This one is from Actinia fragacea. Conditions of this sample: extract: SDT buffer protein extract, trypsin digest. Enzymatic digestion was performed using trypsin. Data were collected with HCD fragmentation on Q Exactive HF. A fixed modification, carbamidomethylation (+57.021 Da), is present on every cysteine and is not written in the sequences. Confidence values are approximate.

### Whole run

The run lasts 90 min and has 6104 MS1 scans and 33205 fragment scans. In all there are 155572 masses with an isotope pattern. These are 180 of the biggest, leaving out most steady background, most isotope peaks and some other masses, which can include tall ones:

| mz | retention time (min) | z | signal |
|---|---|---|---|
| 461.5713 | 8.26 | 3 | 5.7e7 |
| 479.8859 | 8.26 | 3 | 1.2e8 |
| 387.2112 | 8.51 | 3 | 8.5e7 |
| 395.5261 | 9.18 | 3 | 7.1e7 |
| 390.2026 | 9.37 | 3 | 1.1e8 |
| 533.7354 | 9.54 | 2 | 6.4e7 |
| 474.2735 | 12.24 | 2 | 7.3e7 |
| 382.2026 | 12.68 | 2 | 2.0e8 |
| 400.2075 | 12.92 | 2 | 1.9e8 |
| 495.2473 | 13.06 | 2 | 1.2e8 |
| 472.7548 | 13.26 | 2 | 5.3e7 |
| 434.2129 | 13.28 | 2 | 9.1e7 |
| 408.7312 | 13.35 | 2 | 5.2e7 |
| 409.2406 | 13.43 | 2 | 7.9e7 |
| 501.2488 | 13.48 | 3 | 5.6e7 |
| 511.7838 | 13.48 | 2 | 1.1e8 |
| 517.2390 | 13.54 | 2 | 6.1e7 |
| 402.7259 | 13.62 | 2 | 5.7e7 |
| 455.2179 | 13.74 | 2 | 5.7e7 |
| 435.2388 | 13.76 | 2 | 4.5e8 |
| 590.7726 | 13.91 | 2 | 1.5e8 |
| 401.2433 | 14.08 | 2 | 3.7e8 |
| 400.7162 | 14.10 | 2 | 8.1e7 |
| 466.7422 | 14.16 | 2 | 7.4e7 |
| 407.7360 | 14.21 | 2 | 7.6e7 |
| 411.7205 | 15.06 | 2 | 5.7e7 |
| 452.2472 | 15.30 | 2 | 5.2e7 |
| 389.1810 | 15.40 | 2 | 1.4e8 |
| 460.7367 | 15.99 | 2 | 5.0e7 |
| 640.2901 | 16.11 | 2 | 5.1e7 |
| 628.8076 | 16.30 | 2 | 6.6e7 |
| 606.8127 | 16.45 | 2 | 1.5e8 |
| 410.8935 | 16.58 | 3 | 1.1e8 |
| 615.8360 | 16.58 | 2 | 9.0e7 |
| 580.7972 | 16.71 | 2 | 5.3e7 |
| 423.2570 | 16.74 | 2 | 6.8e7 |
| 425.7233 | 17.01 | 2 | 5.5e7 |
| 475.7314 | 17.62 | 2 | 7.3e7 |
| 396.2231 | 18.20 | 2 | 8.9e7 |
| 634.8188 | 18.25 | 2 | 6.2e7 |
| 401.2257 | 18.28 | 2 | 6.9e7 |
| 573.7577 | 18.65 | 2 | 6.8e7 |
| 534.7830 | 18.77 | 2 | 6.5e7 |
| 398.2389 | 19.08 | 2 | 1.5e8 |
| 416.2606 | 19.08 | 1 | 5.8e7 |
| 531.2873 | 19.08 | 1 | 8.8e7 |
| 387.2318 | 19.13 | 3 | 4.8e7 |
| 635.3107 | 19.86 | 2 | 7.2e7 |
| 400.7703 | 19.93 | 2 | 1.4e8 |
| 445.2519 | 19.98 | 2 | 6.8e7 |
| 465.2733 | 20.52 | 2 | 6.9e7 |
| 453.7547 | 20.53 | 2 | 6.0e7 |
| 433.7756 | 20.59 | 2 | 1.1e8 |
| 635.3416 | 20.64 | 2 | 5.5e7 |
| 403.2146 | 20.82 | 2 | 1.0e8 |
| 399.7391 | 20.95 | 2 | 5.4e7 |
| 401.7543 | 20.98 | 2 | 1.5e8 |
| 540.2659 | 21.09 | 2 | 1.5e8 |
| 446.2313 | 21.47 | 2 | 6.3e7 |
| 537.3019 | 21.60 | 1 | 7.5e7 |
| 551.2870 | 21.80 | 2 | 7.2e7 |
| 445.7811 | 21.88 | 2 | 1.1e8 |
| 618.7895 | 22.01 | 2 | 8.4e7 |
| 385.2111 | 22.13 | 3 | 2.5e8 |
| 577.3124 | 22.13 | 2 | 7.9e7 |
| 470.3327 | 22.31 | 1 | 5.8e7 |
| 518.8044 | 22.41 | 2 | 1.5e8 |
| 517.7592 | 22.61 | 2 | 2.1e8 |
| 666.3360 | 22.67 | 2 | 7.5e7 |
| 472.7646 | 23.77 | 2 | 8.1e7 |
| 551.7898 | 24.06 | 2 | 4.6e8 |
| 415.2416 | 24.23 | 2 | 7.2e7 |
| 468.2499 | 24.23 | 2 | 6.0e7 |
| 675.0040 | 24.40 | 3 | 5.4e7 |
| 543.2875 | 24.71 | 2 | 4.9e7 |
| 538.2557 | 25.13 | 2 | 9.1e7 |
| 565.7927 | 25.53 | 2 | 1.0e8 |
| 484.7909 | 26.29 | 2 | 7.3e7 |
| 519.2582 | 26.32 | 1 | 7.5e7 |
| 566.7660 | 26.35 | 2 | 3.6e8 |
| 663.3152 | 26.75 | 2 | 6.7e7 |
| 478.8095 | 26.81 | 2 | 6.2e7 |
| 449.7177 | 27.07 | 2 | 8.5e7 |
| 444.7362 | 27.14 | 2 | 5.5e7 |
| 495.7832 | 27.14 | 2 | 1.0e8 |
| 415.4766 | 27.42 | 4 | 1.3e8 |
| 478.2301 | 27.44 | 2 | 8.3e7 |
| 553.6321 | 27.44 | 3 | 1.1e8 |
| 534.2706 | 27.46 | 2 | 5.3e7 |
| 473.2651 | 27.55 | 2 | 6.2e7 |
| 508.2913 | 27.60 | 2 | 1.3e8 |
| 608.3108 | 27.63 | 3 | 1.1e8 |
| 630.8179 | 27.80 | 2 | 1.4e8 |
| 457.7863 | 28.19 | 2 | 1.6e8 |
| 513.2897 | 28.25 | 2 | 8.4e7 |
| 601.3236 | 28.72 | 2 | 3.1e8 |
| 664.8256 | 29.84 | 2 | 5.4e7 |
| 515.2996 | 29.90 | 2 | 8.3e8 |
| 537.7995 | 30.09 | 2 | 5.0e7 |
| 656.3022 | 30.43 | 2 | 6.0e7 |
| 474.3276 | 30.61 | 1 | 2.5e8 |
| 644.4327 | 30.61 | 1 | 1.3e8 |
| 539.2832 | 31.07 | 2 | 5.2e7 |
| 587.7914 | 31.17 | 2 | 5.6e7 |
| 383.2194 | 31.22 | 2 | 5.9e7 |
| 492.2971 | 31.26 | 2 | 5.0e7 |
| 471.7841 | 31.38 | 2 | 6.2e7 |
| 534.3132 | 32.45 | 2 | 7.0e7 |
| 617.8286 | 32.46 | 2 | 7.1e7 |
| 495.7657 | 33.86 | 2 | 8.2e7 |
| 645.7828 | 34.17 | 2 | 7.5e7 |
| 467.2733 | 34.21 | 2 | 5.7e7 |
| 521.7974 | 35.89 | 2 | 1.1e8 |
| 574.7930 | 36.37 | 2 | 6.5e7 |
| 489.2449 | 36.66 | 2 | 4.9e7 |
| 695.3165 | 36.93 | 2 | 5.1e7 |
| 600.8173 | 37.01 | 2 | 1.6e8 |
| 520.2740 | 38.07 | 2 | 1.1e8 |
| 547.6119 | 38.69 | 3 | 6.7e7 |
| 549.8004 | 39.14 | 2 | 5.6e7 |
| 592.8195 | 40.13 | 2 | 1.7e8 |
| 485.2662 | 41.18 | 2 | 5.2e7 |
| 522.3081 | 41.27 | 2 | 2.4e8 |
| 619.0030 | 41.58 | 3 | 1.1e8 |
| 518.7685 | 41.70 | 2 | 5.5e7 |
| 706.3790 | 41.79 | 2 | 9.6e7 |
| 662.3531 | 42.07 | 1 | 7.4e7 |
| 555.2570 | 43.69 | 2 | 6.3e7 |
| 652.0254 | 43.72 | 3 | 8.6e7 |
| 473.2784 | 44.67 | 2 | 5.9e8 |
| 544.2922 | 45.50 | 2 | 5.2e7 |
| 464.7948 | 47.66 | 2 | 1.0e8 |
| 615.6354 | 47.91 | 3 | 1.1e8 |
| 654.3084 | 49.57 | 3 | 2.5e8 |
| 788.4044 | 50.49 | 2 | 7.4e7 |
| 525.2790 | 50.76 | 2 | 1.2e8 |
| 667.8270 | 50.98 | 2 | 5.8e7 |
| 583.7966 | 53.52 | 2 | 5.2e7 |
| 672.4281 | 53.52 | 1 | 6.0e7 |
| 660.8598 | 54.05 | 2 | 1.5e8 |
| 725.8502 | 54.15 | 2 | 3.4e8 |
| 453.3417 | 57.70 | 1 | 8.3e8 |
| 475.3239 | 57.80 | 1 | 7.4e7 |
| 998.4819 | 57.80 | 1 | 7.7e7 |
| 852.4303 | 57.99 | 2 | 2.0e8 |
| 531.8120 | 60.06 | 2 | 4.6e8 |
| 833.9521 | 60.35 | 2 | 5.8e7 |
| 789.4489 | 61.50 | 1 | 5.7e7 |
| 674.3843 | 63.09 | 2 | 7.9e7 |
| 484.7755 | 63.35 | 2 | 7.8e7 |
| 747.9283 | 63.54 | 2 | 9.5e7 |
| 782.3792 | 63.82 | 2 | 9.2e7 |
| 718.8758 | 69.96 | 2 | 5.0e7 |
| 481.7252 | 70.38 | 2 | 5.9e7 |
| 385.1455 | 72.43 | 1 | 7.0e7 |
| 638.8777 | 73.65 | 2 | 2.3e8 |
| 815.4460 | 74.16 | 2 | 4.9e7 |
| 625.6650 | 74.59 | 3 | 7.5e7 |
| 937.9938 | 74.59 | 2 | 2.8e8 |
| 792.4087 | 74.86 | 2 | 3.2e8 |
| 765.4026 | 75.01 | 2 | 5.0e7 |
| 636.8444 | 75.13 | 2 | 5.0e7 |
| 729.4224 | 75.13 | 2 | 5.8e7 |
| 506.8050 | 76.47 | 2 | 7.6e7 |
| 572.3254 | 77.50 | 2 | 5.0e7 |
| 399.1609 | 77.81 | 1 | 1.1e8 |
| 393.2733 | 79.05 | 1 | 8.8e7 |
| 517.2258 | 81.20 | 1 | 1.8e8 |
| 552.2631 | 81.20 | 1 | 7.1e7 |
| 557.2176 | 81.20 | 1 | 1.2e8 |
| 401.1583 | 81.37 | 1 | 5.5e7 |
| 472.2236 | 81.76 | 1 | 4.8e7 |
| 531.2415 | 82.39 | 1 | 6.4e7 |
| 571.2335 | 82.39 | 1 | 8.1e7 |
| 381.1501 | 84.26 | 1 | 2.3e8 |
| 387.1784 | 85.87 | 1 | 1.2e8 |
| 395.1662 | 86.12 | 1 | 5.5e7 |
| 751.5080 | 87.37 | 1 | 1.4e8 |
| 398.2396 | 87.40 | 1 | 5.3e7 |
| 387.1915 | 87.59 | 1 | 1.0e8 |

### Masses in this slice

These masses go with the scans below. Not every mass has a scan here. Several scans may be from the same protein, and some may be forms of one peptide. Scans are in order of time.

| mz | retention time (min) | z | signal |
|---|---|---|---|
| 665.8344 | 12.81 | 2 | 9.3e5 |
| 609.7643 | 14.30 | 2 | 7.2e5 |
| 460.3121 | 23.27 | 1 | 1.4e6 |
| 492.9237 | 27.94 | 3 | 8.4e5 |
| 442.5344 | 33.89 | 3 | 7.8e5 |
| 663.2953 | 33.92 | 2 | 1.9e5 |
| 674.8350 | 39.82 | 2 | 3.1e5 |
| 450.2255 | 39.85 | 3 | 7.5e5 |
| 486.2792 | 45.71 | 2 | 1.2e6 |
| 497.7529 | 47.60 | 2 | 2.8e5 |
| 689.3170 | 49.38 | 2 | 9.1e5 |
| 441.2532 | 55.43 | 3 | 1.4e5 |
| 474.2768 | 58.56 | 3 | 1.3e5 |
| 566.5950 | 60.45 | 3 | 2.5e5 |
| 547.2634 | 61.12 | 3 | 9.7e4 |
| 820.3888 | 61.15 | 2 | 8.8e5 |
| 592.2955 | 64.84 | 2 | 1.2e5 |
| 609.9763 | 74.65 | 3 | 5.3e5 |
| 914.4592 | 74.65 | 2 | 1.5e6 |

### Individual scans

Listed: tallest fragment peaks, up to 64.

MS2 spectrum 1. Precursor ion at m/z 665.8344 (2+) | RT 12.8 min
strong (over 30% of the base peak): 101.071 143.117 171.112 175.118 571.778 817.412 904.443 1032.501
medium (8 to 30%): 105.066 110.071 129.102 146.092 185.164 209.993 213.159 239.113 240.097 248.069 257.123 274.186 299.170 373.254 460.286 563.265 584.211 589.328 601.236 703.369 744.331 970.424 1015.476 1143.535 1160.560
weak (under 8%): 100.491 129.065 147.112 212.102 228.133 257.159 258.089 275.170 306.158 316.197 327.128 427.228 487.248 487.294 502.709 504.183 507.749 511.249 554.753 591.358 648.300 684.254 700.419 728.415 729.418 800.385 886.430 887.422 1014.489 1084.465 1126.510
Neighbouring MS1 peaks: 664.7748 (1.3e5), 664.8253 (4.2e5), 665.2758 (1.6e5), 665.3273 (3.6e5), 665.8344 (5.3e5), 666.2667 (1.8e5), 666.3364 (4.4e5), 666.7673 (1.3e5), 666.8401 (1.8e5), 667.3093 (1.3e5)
Matched peaks: 175.118 y1+ | 274.186 y2+ | 373.254 y3+ | 460.286 y4+ | 589.328 y5+ | 703.369 y6+ | 817.412 y7+ | 904.443 y8+ | 1032.501 y9+ | 1160.560 y10+ | 171.112 b2+ | 299.170 b3+ | 427.228 b4+ | 257.159 y2-NH3+ | 800.385 y7-NH3+ | 886.430 y8-H2O+ | 887.422 y8-NH3+ | 1014.489 y9-H2O+ | 1015.476 y9-NH3+ | 507.749 y9-H2O++ | 1143.535 y10-NH3+ | 571.778 y10-H2O++ | 143.117 a2+ | 228.133 VQ internal | 257.123 QQ internal | 101.071 imm. Q
Top hit: AVQQSNNESVVR
Confidence: 0.99

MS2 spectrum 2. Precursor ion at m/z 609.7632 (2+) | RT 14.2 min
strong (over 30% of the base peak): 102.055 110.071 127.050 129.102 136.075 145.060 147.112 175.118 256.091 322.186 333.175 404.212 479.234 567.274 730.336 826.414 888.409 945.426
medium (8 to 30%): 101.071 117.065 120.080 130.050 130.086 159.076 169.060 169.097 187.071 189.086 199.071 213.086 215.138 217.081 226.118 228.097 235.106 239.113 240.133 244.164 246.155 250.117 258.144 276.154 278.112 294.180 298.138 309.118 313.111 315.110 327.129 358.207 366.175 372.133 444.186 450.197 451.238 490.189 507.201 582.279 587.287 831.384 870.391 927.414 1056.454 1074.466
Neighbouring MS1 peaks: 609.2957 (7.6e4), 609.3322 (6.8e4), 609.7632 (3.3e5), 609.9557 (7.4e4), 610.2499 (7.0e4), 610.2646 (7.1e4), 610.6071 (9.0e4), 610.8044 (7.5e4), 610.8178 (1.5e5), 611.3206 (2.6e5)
Matched peaks: 147.112 y1+ | 276.154 y2+ | 333.175 y3+ | 404.212 y4+ | 567.274 y5+ | 730.336 y6+ | 831.384 y7+ | 888.409 y8+ | 945.426 y9+ | 1074.466 y10+ | 145.060 b2+ | 129.102 y1-H2O+ | 130.086 y1-NH3+ | 258.144 y2-H2O+ | 870.391 y8-H2O+ | 927.414 y9-H2O+ | 1056.454 y10-H2O+ | 127.050 b2-H2O+ | 256.091 b3-H2O+ | 313.111 b4-H2O+ | 117.065 a2+ | 159.076 GT internal | 169.060 EG-H2O internal | 187.071 EG internal | 189.086 SE-CO internal | 199.071 SE-H2O internal | 217.081 SE internal | 235.106 YA internal | 102.055 imm. E | 136.075 imm. Y
Top hit: GSEGGTYYAGEK
Confidence: 0.99

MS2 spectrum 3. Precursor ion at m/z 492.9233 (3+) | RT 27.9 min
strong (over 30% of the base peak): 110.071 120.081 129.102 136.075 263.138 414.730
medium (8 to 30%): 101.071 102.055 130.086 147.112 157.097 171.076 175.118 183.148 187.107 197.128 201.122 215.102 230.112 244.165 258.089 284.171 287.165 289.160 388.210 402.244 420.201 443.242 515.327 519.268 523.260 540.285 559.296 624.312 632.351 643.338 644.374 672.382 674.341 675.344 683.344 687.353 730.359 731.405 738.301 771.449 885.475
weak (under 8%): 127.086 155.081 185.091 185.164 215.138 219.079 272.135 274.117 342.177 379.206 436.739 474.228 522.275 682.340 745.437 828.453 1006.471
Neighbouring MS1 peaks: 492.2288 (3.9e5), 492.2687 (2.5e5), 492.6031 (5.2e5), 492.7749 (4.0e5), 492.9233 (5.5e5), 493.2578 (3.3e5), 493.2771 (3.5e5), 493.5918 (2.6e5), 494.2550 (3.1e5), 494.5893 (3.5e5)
Matched peaks: 147.112 y1+ | 284.171 y2+ | 540.285 y4+ | 687.353 y5+ | 1006.471 y8+ | 624.312 y10++ | 643.338 b6+ | 129.102 y1-H2O+ | 130.086 y1-NH3+ | 522.275 y4-H2O+ | 523.260 y4-NH3+ | 101.071 imm. Q | 110.071 imm. H | 120.081 imm. F
Top hit: KTQLGDFFQQHK
Confidence: 0.99

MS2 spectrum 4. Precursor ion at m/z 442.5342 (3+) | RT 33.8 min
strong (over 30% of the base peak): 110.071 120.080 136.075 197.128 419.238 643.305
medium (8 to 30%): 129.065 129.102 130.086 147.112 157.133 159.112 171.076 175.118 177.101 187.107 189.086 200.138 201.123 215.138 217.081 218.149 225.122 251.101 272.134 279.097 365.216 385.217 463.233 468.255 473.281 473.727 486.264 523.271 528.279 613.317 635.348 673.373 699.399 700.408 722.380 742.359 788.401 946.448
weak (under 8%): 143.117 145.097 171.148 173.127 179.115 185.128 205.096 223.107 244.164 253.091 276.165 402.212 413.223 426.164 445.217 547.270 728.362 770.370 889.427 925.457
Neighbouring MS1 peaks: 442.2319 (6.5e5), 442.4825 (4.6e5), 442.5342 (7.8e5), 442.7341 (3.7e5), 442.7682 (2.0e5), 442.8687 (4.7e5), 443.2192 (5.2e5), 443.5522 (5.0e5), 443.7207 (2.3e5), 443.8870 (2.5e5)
Matched peaks: 175.118 y1+ | 419.238 y3+ | 613.317 y5+ | 742.359 y6+ | 889.427 y7+ | 445.217 y7++ | 946.448 y8+ | 473.727 y8++ | 217.081 b2+ | 402.212 y3-NH3+ | 189.086 a2+ | 110.071 imm. H | 120.080 imm. F | 136.075 imm. Y
Top hit: TDYGFEGHPFR
Confidence: 0.99

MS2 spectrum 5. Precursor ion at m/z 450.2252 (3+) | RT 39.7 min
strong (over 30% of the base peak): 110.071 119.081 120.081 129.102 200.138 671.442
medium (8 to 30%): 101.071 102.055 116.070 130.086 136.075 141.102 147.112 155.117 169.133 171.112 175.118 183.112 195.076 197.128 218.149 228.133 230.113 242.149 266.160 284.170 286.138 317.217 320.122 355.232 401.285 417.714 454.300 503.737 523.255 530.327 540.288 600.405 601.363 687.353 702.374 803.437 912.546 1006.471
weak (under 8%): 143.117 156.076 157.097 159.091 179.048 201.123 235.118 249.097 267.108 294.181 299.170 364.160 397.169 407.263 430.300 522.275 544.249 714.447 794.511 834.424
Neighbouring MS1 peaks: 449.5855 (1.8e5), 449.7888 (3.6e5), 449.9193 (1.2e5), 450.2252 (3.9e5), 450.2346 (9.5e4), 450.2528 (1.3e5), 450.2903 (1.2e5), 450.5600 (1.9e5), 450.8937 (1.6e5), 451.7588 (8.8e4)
Against scan 3, the neutral mass is about 128.09 Da lighter. The peaks in common include scan 3's y1+, y2+, y4+, y5+ and y8+.
Matched peaks: 147.112 y1+ | 284.170 y2+ | 540.288 y4+ | 687.353 y5+ | 834.424 y6+ | 417.714 y6++ | 1006.471 y8+ | 503.737 y8++ | 230.113 b2+ | 129.102 y1-H2O+ | 130.086 y1-NH3+ | 266.160 y2-H2O+ | 522.275 y4-H2O+ | 523.255 y4-NH3+ | 286.138 LGD internal | 299.170 QLG internal | 320.122 GDF internal | 101.071 imm. Q | 110.071 imm. H | 120.081 imm. F
Top hit: TQLGDFFQQHK
Confidence: 0.99
Further peaks fit a co-eluting peptide: APEHPTIAEILR (3+, m/z 449.59): 175.118 y1+ | 401.285 y3+ | 530.327 y4+ | 601.363 y5+ | 714.447 y6+ | 912.546 y8+

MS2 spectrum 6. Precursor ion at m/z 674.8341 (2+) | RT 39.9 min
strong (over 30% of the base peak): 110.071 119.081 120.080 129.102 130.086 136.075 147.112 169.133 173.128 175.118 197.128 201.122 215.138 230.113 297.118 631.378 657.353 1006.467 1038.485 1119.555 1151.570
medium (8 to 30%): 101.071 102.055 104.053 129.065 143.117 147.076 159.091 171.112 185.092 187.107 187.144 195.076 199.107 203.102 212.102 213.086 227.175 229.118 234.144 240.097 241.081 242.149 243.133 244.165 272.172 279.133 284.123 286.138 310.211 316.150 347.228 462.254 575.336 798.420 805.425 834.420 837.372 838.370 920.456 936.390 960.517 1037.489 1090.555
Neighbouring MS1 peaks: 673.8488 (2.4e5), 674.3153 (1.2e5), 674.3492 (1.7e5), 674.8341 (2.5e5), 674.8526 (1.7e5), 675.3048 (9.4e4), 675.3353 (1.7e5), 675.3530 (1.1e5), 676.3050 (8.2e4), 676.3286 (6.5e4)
Same neutral mass as scan 5, in a different charge state and at about the same time. Recurring here: that scan's b2+, y1+, y6+ and y8+.
Matched peaks: 147.112 y1+ | 834.420 y6+ | 1006.467 y8+ | 1119.555 y9+ | 230.113 b2+ | 129.102 y1-H2O+ | 130.086 y1-NH3+ | 212.102 b2-H2O+ | 213.086 b2-NH3+ | 286.138 LGD internal | 101.071 imm. Q | 110.071 imm. H | 120.080 imm. F
Top hit: TQLGDFFQQHK
Confidence: 0.90
Alternatives: EQGLDTEIDISK picked at isotope +1 (prob. 0.05)

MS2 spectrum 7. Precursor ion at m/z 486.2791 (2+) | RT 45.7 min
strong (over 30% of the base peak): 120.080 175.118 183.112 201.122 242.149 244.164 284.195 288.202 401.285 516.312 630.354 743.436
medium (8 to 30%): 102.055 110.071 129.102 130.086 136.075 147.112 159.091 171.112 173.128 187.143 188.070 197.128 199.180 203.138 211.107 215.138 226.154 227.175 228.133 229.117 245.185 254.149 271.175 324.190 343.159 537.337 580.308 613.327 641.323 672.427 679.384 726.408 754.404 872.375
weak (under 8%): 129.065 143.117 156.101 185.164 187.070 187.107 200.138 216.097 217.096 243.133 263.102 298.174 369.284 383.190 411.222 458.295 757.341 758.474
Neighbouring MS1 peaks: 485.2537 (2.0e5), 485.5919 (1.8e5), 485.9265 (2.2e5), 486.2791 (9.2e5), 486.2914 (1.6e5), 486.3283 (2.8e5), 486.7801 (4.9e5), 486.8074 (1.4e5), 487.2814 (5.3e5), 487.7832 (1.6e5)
Matched peaks: 175.118 y1+ | 288.202 y2+ | 401.285 y3+ | 516.312 y4+ | 630.354 y5+ | 743.436 y6+ | 229.117 b2+ | 271.175 y2-NH3+ | 613.327 y5-NH3+ | 726.408 y6-NH3+ | 211.107 b2-H2O+ | 324.190 b3-H2O+ | 102.055 a1+ | 201.122 a2+ | 199.180 IL-CO internal | 200.138 LN-CO internal | 227.175 IL internal | 228.133 LN internal | 343.159 LND internal
Top hit: EVLNDILR
Confidence: 0.99

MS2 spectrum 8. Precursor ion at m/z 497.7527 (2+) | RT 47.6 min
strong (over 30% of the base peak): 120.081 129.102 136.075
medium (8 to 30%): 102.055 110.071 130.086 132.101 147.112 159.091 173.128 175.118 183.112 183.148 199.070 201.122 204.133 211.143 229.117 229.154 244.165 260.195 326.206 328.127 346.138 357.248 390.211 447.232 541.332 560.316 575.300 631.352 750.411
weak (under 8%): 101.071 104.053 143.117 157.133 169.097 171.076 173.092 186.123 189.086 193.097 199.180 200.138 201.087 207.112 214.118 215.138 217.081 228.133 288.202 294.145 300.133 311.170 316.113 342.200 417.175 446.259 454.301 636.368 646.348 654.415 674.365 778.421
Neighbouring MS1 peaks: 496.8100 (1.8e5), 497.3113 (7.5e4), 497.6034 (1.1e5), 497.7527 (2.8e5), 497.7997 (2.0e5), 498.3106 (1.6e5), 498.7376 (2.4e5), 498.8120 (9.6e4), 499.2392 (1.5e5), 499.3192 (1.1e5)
Matched peaks: 147.112 y1+ | 204.133 y2+ | 390.211 y3+ | 447.232 y4+ | 560.316 y5+ | 631.352 y6+ | 778.421 y7+ | 217.081 b2+ | 129.102 y1-H2O+ | 130.086 y1-NH3+ | 186.123 y2-H2O+ | 199.070 b2-H2O+ | 346.138 b3-H2O+ | 417.175 b4-H2O+ | 102.055 a1+ | 189.086 a2+ | 120.081 imm. F | 159.091 imm. W
Top hit: ESFALGWGK
Confidence: 0.99

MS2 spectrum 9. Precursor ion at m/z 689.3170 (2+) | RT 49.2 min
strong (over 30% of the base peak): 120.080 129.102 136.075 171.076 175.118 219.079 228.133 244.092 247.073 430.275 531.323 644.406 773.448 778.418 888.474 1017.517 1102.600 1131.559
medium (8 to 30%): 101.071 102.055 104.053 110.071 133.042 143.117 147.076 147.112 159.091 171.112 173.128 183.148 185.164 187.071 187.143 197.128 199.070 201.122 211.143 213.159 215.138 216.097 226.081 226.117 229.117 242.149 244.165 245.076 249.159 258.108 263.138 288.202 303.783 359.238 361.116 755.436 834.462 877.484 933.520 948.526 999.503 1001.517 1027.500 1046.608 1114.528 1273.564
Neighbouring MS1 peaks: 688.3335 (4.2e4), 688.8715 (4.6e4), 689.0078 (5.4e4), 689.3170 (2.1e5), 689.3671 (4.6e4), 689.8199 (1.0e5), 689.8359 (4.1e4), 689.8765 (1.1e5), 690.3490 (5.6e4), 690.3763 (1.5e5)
Matched peaks: 175.118 y1+ | 288.202 y2+ | 359.238 y3+ | 430.275 y4+ | 531.323 y5+ | 644.406 y6+ | 773.448 y7+ | 888.474 y8+ | 1017.517 y9+ | 1131.559 y10+ | 247.073 b2+ | 361.116 b3+ | 755.436 y7-H2O+ | 999.503 y9-H2O+ | 1114.528 y10-NH3+ | 219.079 a2+ | 187.143 LT-CO internal | 197.128 LT-H2O internal | 215.138 LT internal | 216.097 NE-CO internal | 226.081 NE-H2O internal | 244.092 NE internal | 245.076 ED internal | 102.055 imm. E | 104.053 imm. M
Top hit: DMNEDELTAAIR
Confidence: 0.99

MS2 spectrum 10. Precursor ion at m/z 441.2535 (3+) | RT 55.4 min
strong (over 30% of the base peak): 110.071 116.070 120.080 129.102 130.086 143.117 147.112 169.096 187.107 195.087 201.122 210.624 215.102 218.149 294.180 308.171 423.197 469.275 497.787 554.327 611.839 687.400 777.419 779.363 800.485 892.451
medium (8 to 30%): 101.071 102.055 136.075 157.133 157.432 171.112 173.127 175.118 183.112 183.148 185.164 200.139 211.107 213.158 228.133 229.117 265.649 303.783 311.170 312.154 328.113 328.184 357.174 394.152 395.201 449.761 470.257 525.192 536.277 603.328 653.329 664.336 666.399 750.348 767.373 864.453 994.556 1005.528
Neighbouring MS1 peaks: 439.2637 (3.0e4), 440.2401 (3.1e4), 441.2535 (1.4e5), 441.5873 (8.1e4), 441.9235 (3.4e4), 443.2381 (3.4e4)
Matched peaks: 147.112 y1+ | 218.149 y2+ | 687.400 y6+ | 800.485 y7+ | 469.275 y8++ | 994.556 y9+ | 497.787 y9++ | 554.327 y10++ | 611.839 y11++ | 215.102 b2+ | 328.184 b3+ | 129.102 y1-H2O+ | 130.086 y1-NH3+ | 200.139 y2-H2O+ | 201.122 y2-NH3+ | 603.328 y11-NH3++ | 187.107 a2+ | 308.171 LGH internal | 357.174 LEN internal | 423.197 DLGH internal | 470.257 LENL internal | 102.055 imm. E | 110.071 imm. H
Top hit: VDLGHLENLIAK
Confidence: 0.99

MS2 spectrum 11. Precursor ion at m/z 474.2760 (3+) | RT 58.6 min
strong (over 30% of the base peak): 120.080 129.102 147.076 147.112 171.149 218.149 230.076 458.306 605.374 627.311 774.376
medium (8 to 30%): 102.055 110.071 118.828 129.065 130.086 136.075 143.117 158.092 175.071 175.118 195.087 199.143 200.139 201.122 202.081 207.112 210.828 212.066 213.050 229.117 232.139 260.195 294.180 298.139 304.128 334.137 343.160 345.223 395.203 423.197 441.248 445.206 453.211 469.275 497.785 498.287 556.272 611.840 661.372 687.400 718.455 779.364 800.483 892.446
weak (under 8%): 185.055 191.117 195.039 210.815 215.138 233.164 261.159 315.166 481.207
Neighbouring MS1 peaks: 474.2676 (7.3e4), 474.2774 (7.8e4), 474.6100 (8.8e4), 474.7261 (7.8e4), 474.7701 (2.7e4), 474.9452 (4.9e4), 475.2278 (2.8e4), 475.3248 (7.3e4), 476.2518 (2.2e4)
Relative to scan 10, the neutral mass is about 99.07 Da heavier. Recurring here: that scan's y1+, y2+, y6+, y7+, y8++, y9++ and y11++.
Matched peaks: 147.112 y1+ | 218.149 y2+ | 687.400 y6+ | 800.483 y7+ | 469.275 y8++ | 497.785 y9++ | 611.840 y11++ | 661.372 y12++ | 199.143 b2+ | 129.102 y1-H2O+ | 130.086 y1-NH3+ | 200.139 y2-H2O+ | 201.122 y2-NH3+ | 171.149 a2+ | 423.197 DLGH internal | 102.055 imm. E | 110.071 imm. H | 498.287 y9++ iso1
Top hit: VVDLGHLENLIAK
Confidence: 0.99

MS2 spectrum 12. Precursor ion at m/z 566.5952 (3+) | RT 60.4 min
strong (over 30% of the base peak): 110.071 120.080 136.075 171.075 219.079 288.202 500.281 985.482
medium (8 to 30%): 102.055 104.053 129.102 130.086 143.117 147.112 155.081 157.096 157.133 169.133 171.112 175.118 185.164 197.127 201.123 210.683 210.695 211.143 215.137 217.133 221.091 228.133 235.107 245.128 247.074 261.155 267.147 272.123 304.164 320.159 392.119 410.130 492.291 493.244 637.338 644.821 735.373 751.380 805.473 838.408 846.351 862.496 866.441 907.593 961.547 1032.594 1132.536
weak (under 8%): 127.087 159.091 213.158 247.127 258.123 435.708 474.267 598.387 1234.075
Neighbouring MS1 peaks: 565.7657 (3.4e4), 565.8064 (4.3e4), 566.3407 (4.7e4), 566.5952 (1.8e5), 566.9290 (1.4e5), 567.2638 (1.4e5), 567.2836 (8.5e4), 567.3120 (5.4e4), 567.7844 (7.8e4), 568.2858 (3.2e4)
Matched peaks: 175.118 y1+ | 288.202 y2+ | 500.281 y4+ | 637.338 y5+ | 751.380 y6+ | 838.408 y7+ | 985.482 y8+ | 493.244 y8++ | 644.821 y11++ | 247.074 b2+ | 219.079 a2+ | 129.102 GV-CO internal | 157.096 GV internal | 221.091 YG internal | 235.107 FS internal | 304.164 GVF internal | 320.159 YGV internal | 104.053 imm. M | 110.071 imm. H | 120.080 imm. F | 136.075 imm. Y
Top hit: DMYGVFFSNHPDLR
Confidence: 0.99

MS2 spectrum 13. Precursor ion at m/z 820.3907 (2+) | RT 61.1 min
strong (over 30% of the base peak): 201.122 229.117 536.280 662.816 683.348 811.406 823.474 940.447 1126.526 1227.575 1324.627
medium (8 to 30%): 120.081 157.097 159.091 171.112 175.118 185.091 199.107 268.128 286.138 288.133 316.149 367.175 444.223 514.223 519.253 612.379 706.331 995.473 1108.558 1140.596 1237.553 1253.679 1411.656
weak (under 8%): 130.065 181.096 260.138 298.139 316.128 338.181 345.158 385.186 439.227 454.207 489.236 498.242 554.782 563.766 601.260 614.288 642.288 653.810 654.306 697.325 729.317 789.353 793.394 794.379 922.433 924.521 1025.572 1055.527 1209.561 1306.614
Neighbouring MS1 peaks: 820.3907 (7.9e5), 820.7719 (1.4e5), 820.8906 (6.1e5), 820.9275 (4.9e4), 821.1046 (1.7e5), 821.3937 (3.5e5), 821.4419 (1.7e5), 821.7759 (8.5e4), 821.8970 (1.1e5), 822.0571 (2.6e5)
Matched peaks: 175.118 y1+ | 338.181 y2+ | 439.227 y3+ | 536.280 y4+ | 683.348 y5+ | 811.406 y6+ | 940.447 y7+ | 1126.526 y8+ | 563.766 y8++ | 1227.575 y9+ | 614.288 y9++ | 1324.627 y10+ | 662.816 y10++ | 1411.656 y11+ | 706.331 y11++ | 229.117 b2+ | 316.149 b3+ | 519.253 y4-NH3+ | 793.394 y6-H2O+ | 794.379 y6-NH3+ | 922.433 y7-H2O+ | 1209.561 y9-H2O+ | 1306.614 y10-H2O+ | 653.810 y10-H2O++ | 654.306 y10-NH3++ | 697.325 y11-H2O++ | 298.139 b3-H2O+ | 201.122 a2+ | 157.097 SP-CO internal | 171.112 PT-CO internal | 181.096 PT-H2O internal | 185.091 SP internal | 199.107 PT internal | 260.138 TW-CO internal | 268.128 SPT-H2O internal | 286.138 SPT internal | 288.133 TW internal | 316.128 WE internal | 367.175 PTW-H2O internal | 385.186 PTW internal | 642.288 PTWEQ internal | 789.353 PTWEQF internal | 120.081 imm. F | 159.091 imm. W
Top hit: DISPTWEQFPTYR
Confidence: 0.99

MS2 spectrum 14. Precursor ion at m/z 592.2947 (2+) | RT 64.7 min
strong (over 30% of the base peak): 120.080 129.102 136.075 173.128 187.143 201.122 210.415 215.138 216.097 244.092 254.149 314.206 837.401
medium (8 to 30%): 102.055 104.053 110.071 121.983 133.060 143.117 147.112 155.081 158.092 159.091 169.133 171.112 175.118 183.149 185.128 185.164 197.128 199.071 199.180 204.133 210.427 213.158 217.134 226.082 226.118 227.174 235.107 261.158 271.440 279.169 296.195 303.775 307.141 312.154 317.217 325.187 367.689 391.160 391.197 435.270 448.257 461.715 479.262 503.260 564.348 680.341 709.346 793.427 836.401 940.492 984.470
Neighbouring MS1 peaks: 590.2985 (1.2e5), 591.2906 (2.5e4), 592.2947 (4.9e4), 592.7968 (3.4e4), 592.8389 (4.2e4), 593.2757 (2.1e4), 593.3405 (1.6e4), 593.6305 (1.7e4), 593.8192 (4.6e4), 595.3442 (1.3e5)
Matched peaks: 147.112 y1+ | 204.133 y2+ | 317.217 y3+ | 448.257 y4+ | 680.341 y6+ | 793.427 y7+ | 940.492 y8+ | 244.092 b2+ | 391.160 b3+ | 129.102 y1-H2O+ | 226.082 b2-H2O+ | 216.097 a2+ | 102.055 imm. E | 104.053 imm. M | 120.080 imm. F
Top hit: NEFLTMMLGK
Confidence: 0.99

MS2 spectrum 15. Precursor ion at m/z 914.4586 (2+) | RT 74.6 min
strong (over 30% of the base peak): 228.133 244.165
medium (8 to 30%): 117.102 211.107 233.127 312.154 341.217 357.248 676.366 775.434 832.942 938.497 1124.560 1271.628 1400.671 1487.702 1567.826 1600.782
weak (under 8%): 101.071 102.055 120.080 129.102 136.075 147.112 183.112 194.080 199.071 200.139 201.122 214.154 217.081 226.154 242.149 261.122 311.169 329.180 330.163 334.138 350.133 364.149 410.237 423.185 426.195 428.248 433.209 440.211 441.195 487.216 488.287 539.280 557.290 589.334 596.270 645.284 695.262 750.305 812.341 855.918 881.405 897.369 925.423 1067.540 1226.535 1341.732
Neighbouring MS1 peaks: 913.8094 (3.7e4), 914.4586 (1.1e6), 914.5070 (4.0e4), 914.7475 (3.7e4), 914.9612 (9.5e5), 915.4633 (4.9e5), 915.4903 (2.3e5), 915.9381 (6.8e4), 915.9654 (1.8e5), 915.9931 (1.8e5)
Matched peaks: 147.112 y1+ | 244.165 y2+ | 357.248 y3+ | 488.287 y4+ | 589.334 y5+ | 676.366 y6+ | 775.434 y7+ | 938.497 y8+ | 1067.540 y9+ | 1124.560 y10+ | 1271.628 y11+ | 1400.671 y12+ | 1487.702 y13+ | 1600.782 y14+ | 228.133 b2+ | 341.217 b3+ | 428.248 b4+ | 557.290 b5+ | 129.102 y1-H2O+ | 226.154 y2-H2O+ | 855.918 y15-H2O++ | 211.107 b2-NH3+ | 410.237 b4-H2O+ | 539.280 b5-H2O+ | 200.139 a2+ | 183.112 LS-H2O internal | 199.071 SE-H2O internal | 201.122 LS internal | 214.154 QL-CO internal | 217.081 SE internal | 242.149 QL internal | 311.169 QLS-H2O internal | 312.154 LSE-H2O internal | 329.180 QLS internal | 330.163 LSE internal | 334.138 EFG internal | 350.133 GEY internal | 364.149 SEF internal | 433.209 STML internal | 101.071 imm. Q | 102.055 imm. E | 120.080 imm. F | 136.075 imm. Y
Top hit: VQLSEFGEYVSTMLPK
Confidence: 0.99

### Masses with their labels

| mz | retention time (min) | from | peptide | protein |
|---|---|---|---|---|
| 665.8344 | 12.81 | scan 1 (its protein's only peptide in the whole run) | AVQQSNNESVVR | Uncharacterized protein LOC116305352 isoform X1 (A0A6P8IUW9) (rests on one peptide) |
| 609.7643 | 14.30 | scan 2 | GSEGGTYYAGEK | RNA-binding protein RO60 (A0A6P8HZQ9) |
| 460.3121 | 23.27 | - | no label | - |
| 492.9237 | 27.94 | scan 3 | KTQLGDFFQQHK | Serrate RNA effector molecule homolog isoform X1 (A0A6P8HFQ9) |
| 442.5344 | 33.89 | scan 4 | TDYGFEGHPFR | NADH dehydrogenase [ubiquinone] iron-sulfur protein 3, mitochondrial (A0A6P8IGI9) |
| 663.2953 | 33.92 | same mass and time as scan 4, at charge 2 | TDYGFEGHPFR | NADH dehydrogenase [ubiquinone] iron-sulfur protein 3, mitochondrial (A0A6P8IGI9) |
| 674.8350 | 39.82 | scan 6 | TQLGDFFQQHK | Serrate RNA effector molecule homolog isoform X1 (A0A6P8HFQ9) |
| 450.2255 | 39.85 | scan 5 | TQLGDFFQQHK | Serrate RNA effector molecule homolog isoform X1 (A0A6P8HFQ9) |
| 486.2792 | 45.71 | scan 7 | EVLNDILR | RNA-binding protein RO60 (A0A6P8HZQ9) |
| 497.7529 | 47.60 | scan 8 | ESFALGWGK | Katanin p80 WD40 repeat-containing subunit B1 (A0A6P8HYM9) |
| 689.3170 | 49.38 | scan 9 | DMNEDELTAAIR | RNA-binding protein RO60 (A0A6P8HZQ9) |
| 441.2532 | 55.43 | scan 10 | VDLGHLENLIAK | Katanin p80 WD40 repeat-containing subunit B1 (A0A6P8HYM9) |
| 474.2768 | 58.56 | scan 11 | VVDLGHLENLIAK | Katanin p80 WD40 repeat-containing subunit B1 (A0A6P8HYM9) |
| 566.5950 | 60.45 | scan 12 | DMYGVFFSNHPDLR | NADH dehydrogenase [ubiquinone] iron-sulfur protein 3, mitochondrial (A0A6P8IGI9) |
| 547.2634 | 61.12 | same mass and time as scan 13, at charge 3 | DISPTWEQFPTYR | NADH dehydrogenase [ubiquinone] iron-sulfur protein 3, mitochondrial (A0A6P8IGI9) |
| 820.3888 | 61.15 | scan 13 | DISPTWEQFPTYR | NADH dehydrogenase [ubiquinone] iron-sulfur protein 3, mitochondrial (A0A6P8IGI9) |
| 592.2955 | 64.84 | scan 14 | NEFLTMMLGK | Allograft inflammatory factor 1-like isoform X1 (A0A6P8I5U8) |
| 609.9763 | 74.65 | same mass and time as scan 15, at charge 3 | VQLSEFGEYVSTMLPK | NADH dehydrogenase [ubiquinone] iron-sulfur protein 3, mitochondrial (A0A6P8IGI9) |
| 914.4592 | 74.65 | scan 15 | VQLSEFGEYVSTMLPK | NADH dehydrogenase [ubiquinone] iron-sulfur protein 3, mitochondrial (A0A6P8IGI9) |

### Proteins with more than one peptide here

- Scans 2, 7 and 9: 3 peptides of RNA-binding protein RO60 (LOC116296927, A0A6P8HZQ9, Actinia tenebrosa). These scans cover residues 57-68, 130-137 and 253-264 of its 556 residues.
- Scans 3, 5 and 6: 2 peptides of Serrate RNA effector molecule homolog isoform X1 (LOC116292141, A0A6P8HFQ9, Actinia tenebrosa). These scans cover residues 185-196 of its 1183 residues.
- Scans 4, 12, 13 and 15: 4 peptides of NADH dehydrogenase [ubiquinone] iron-sulfur protein 3, mitochondrial (LOC116300973, A0A6P8IGI9, Actinia tenebrosa). These scans cover residues 57-72, 173-186, 190-200 and 235-247 of its 264 residues.
- Scans 8, 10 and 11: 3 peptides of Katanin p80 WD40 repeat-containing subunit B1 (LOC116297403, A0A6P8HYM9, Actinia tenebrosa). These scans cover residues 264-272 and 297-309 of its 680 residues.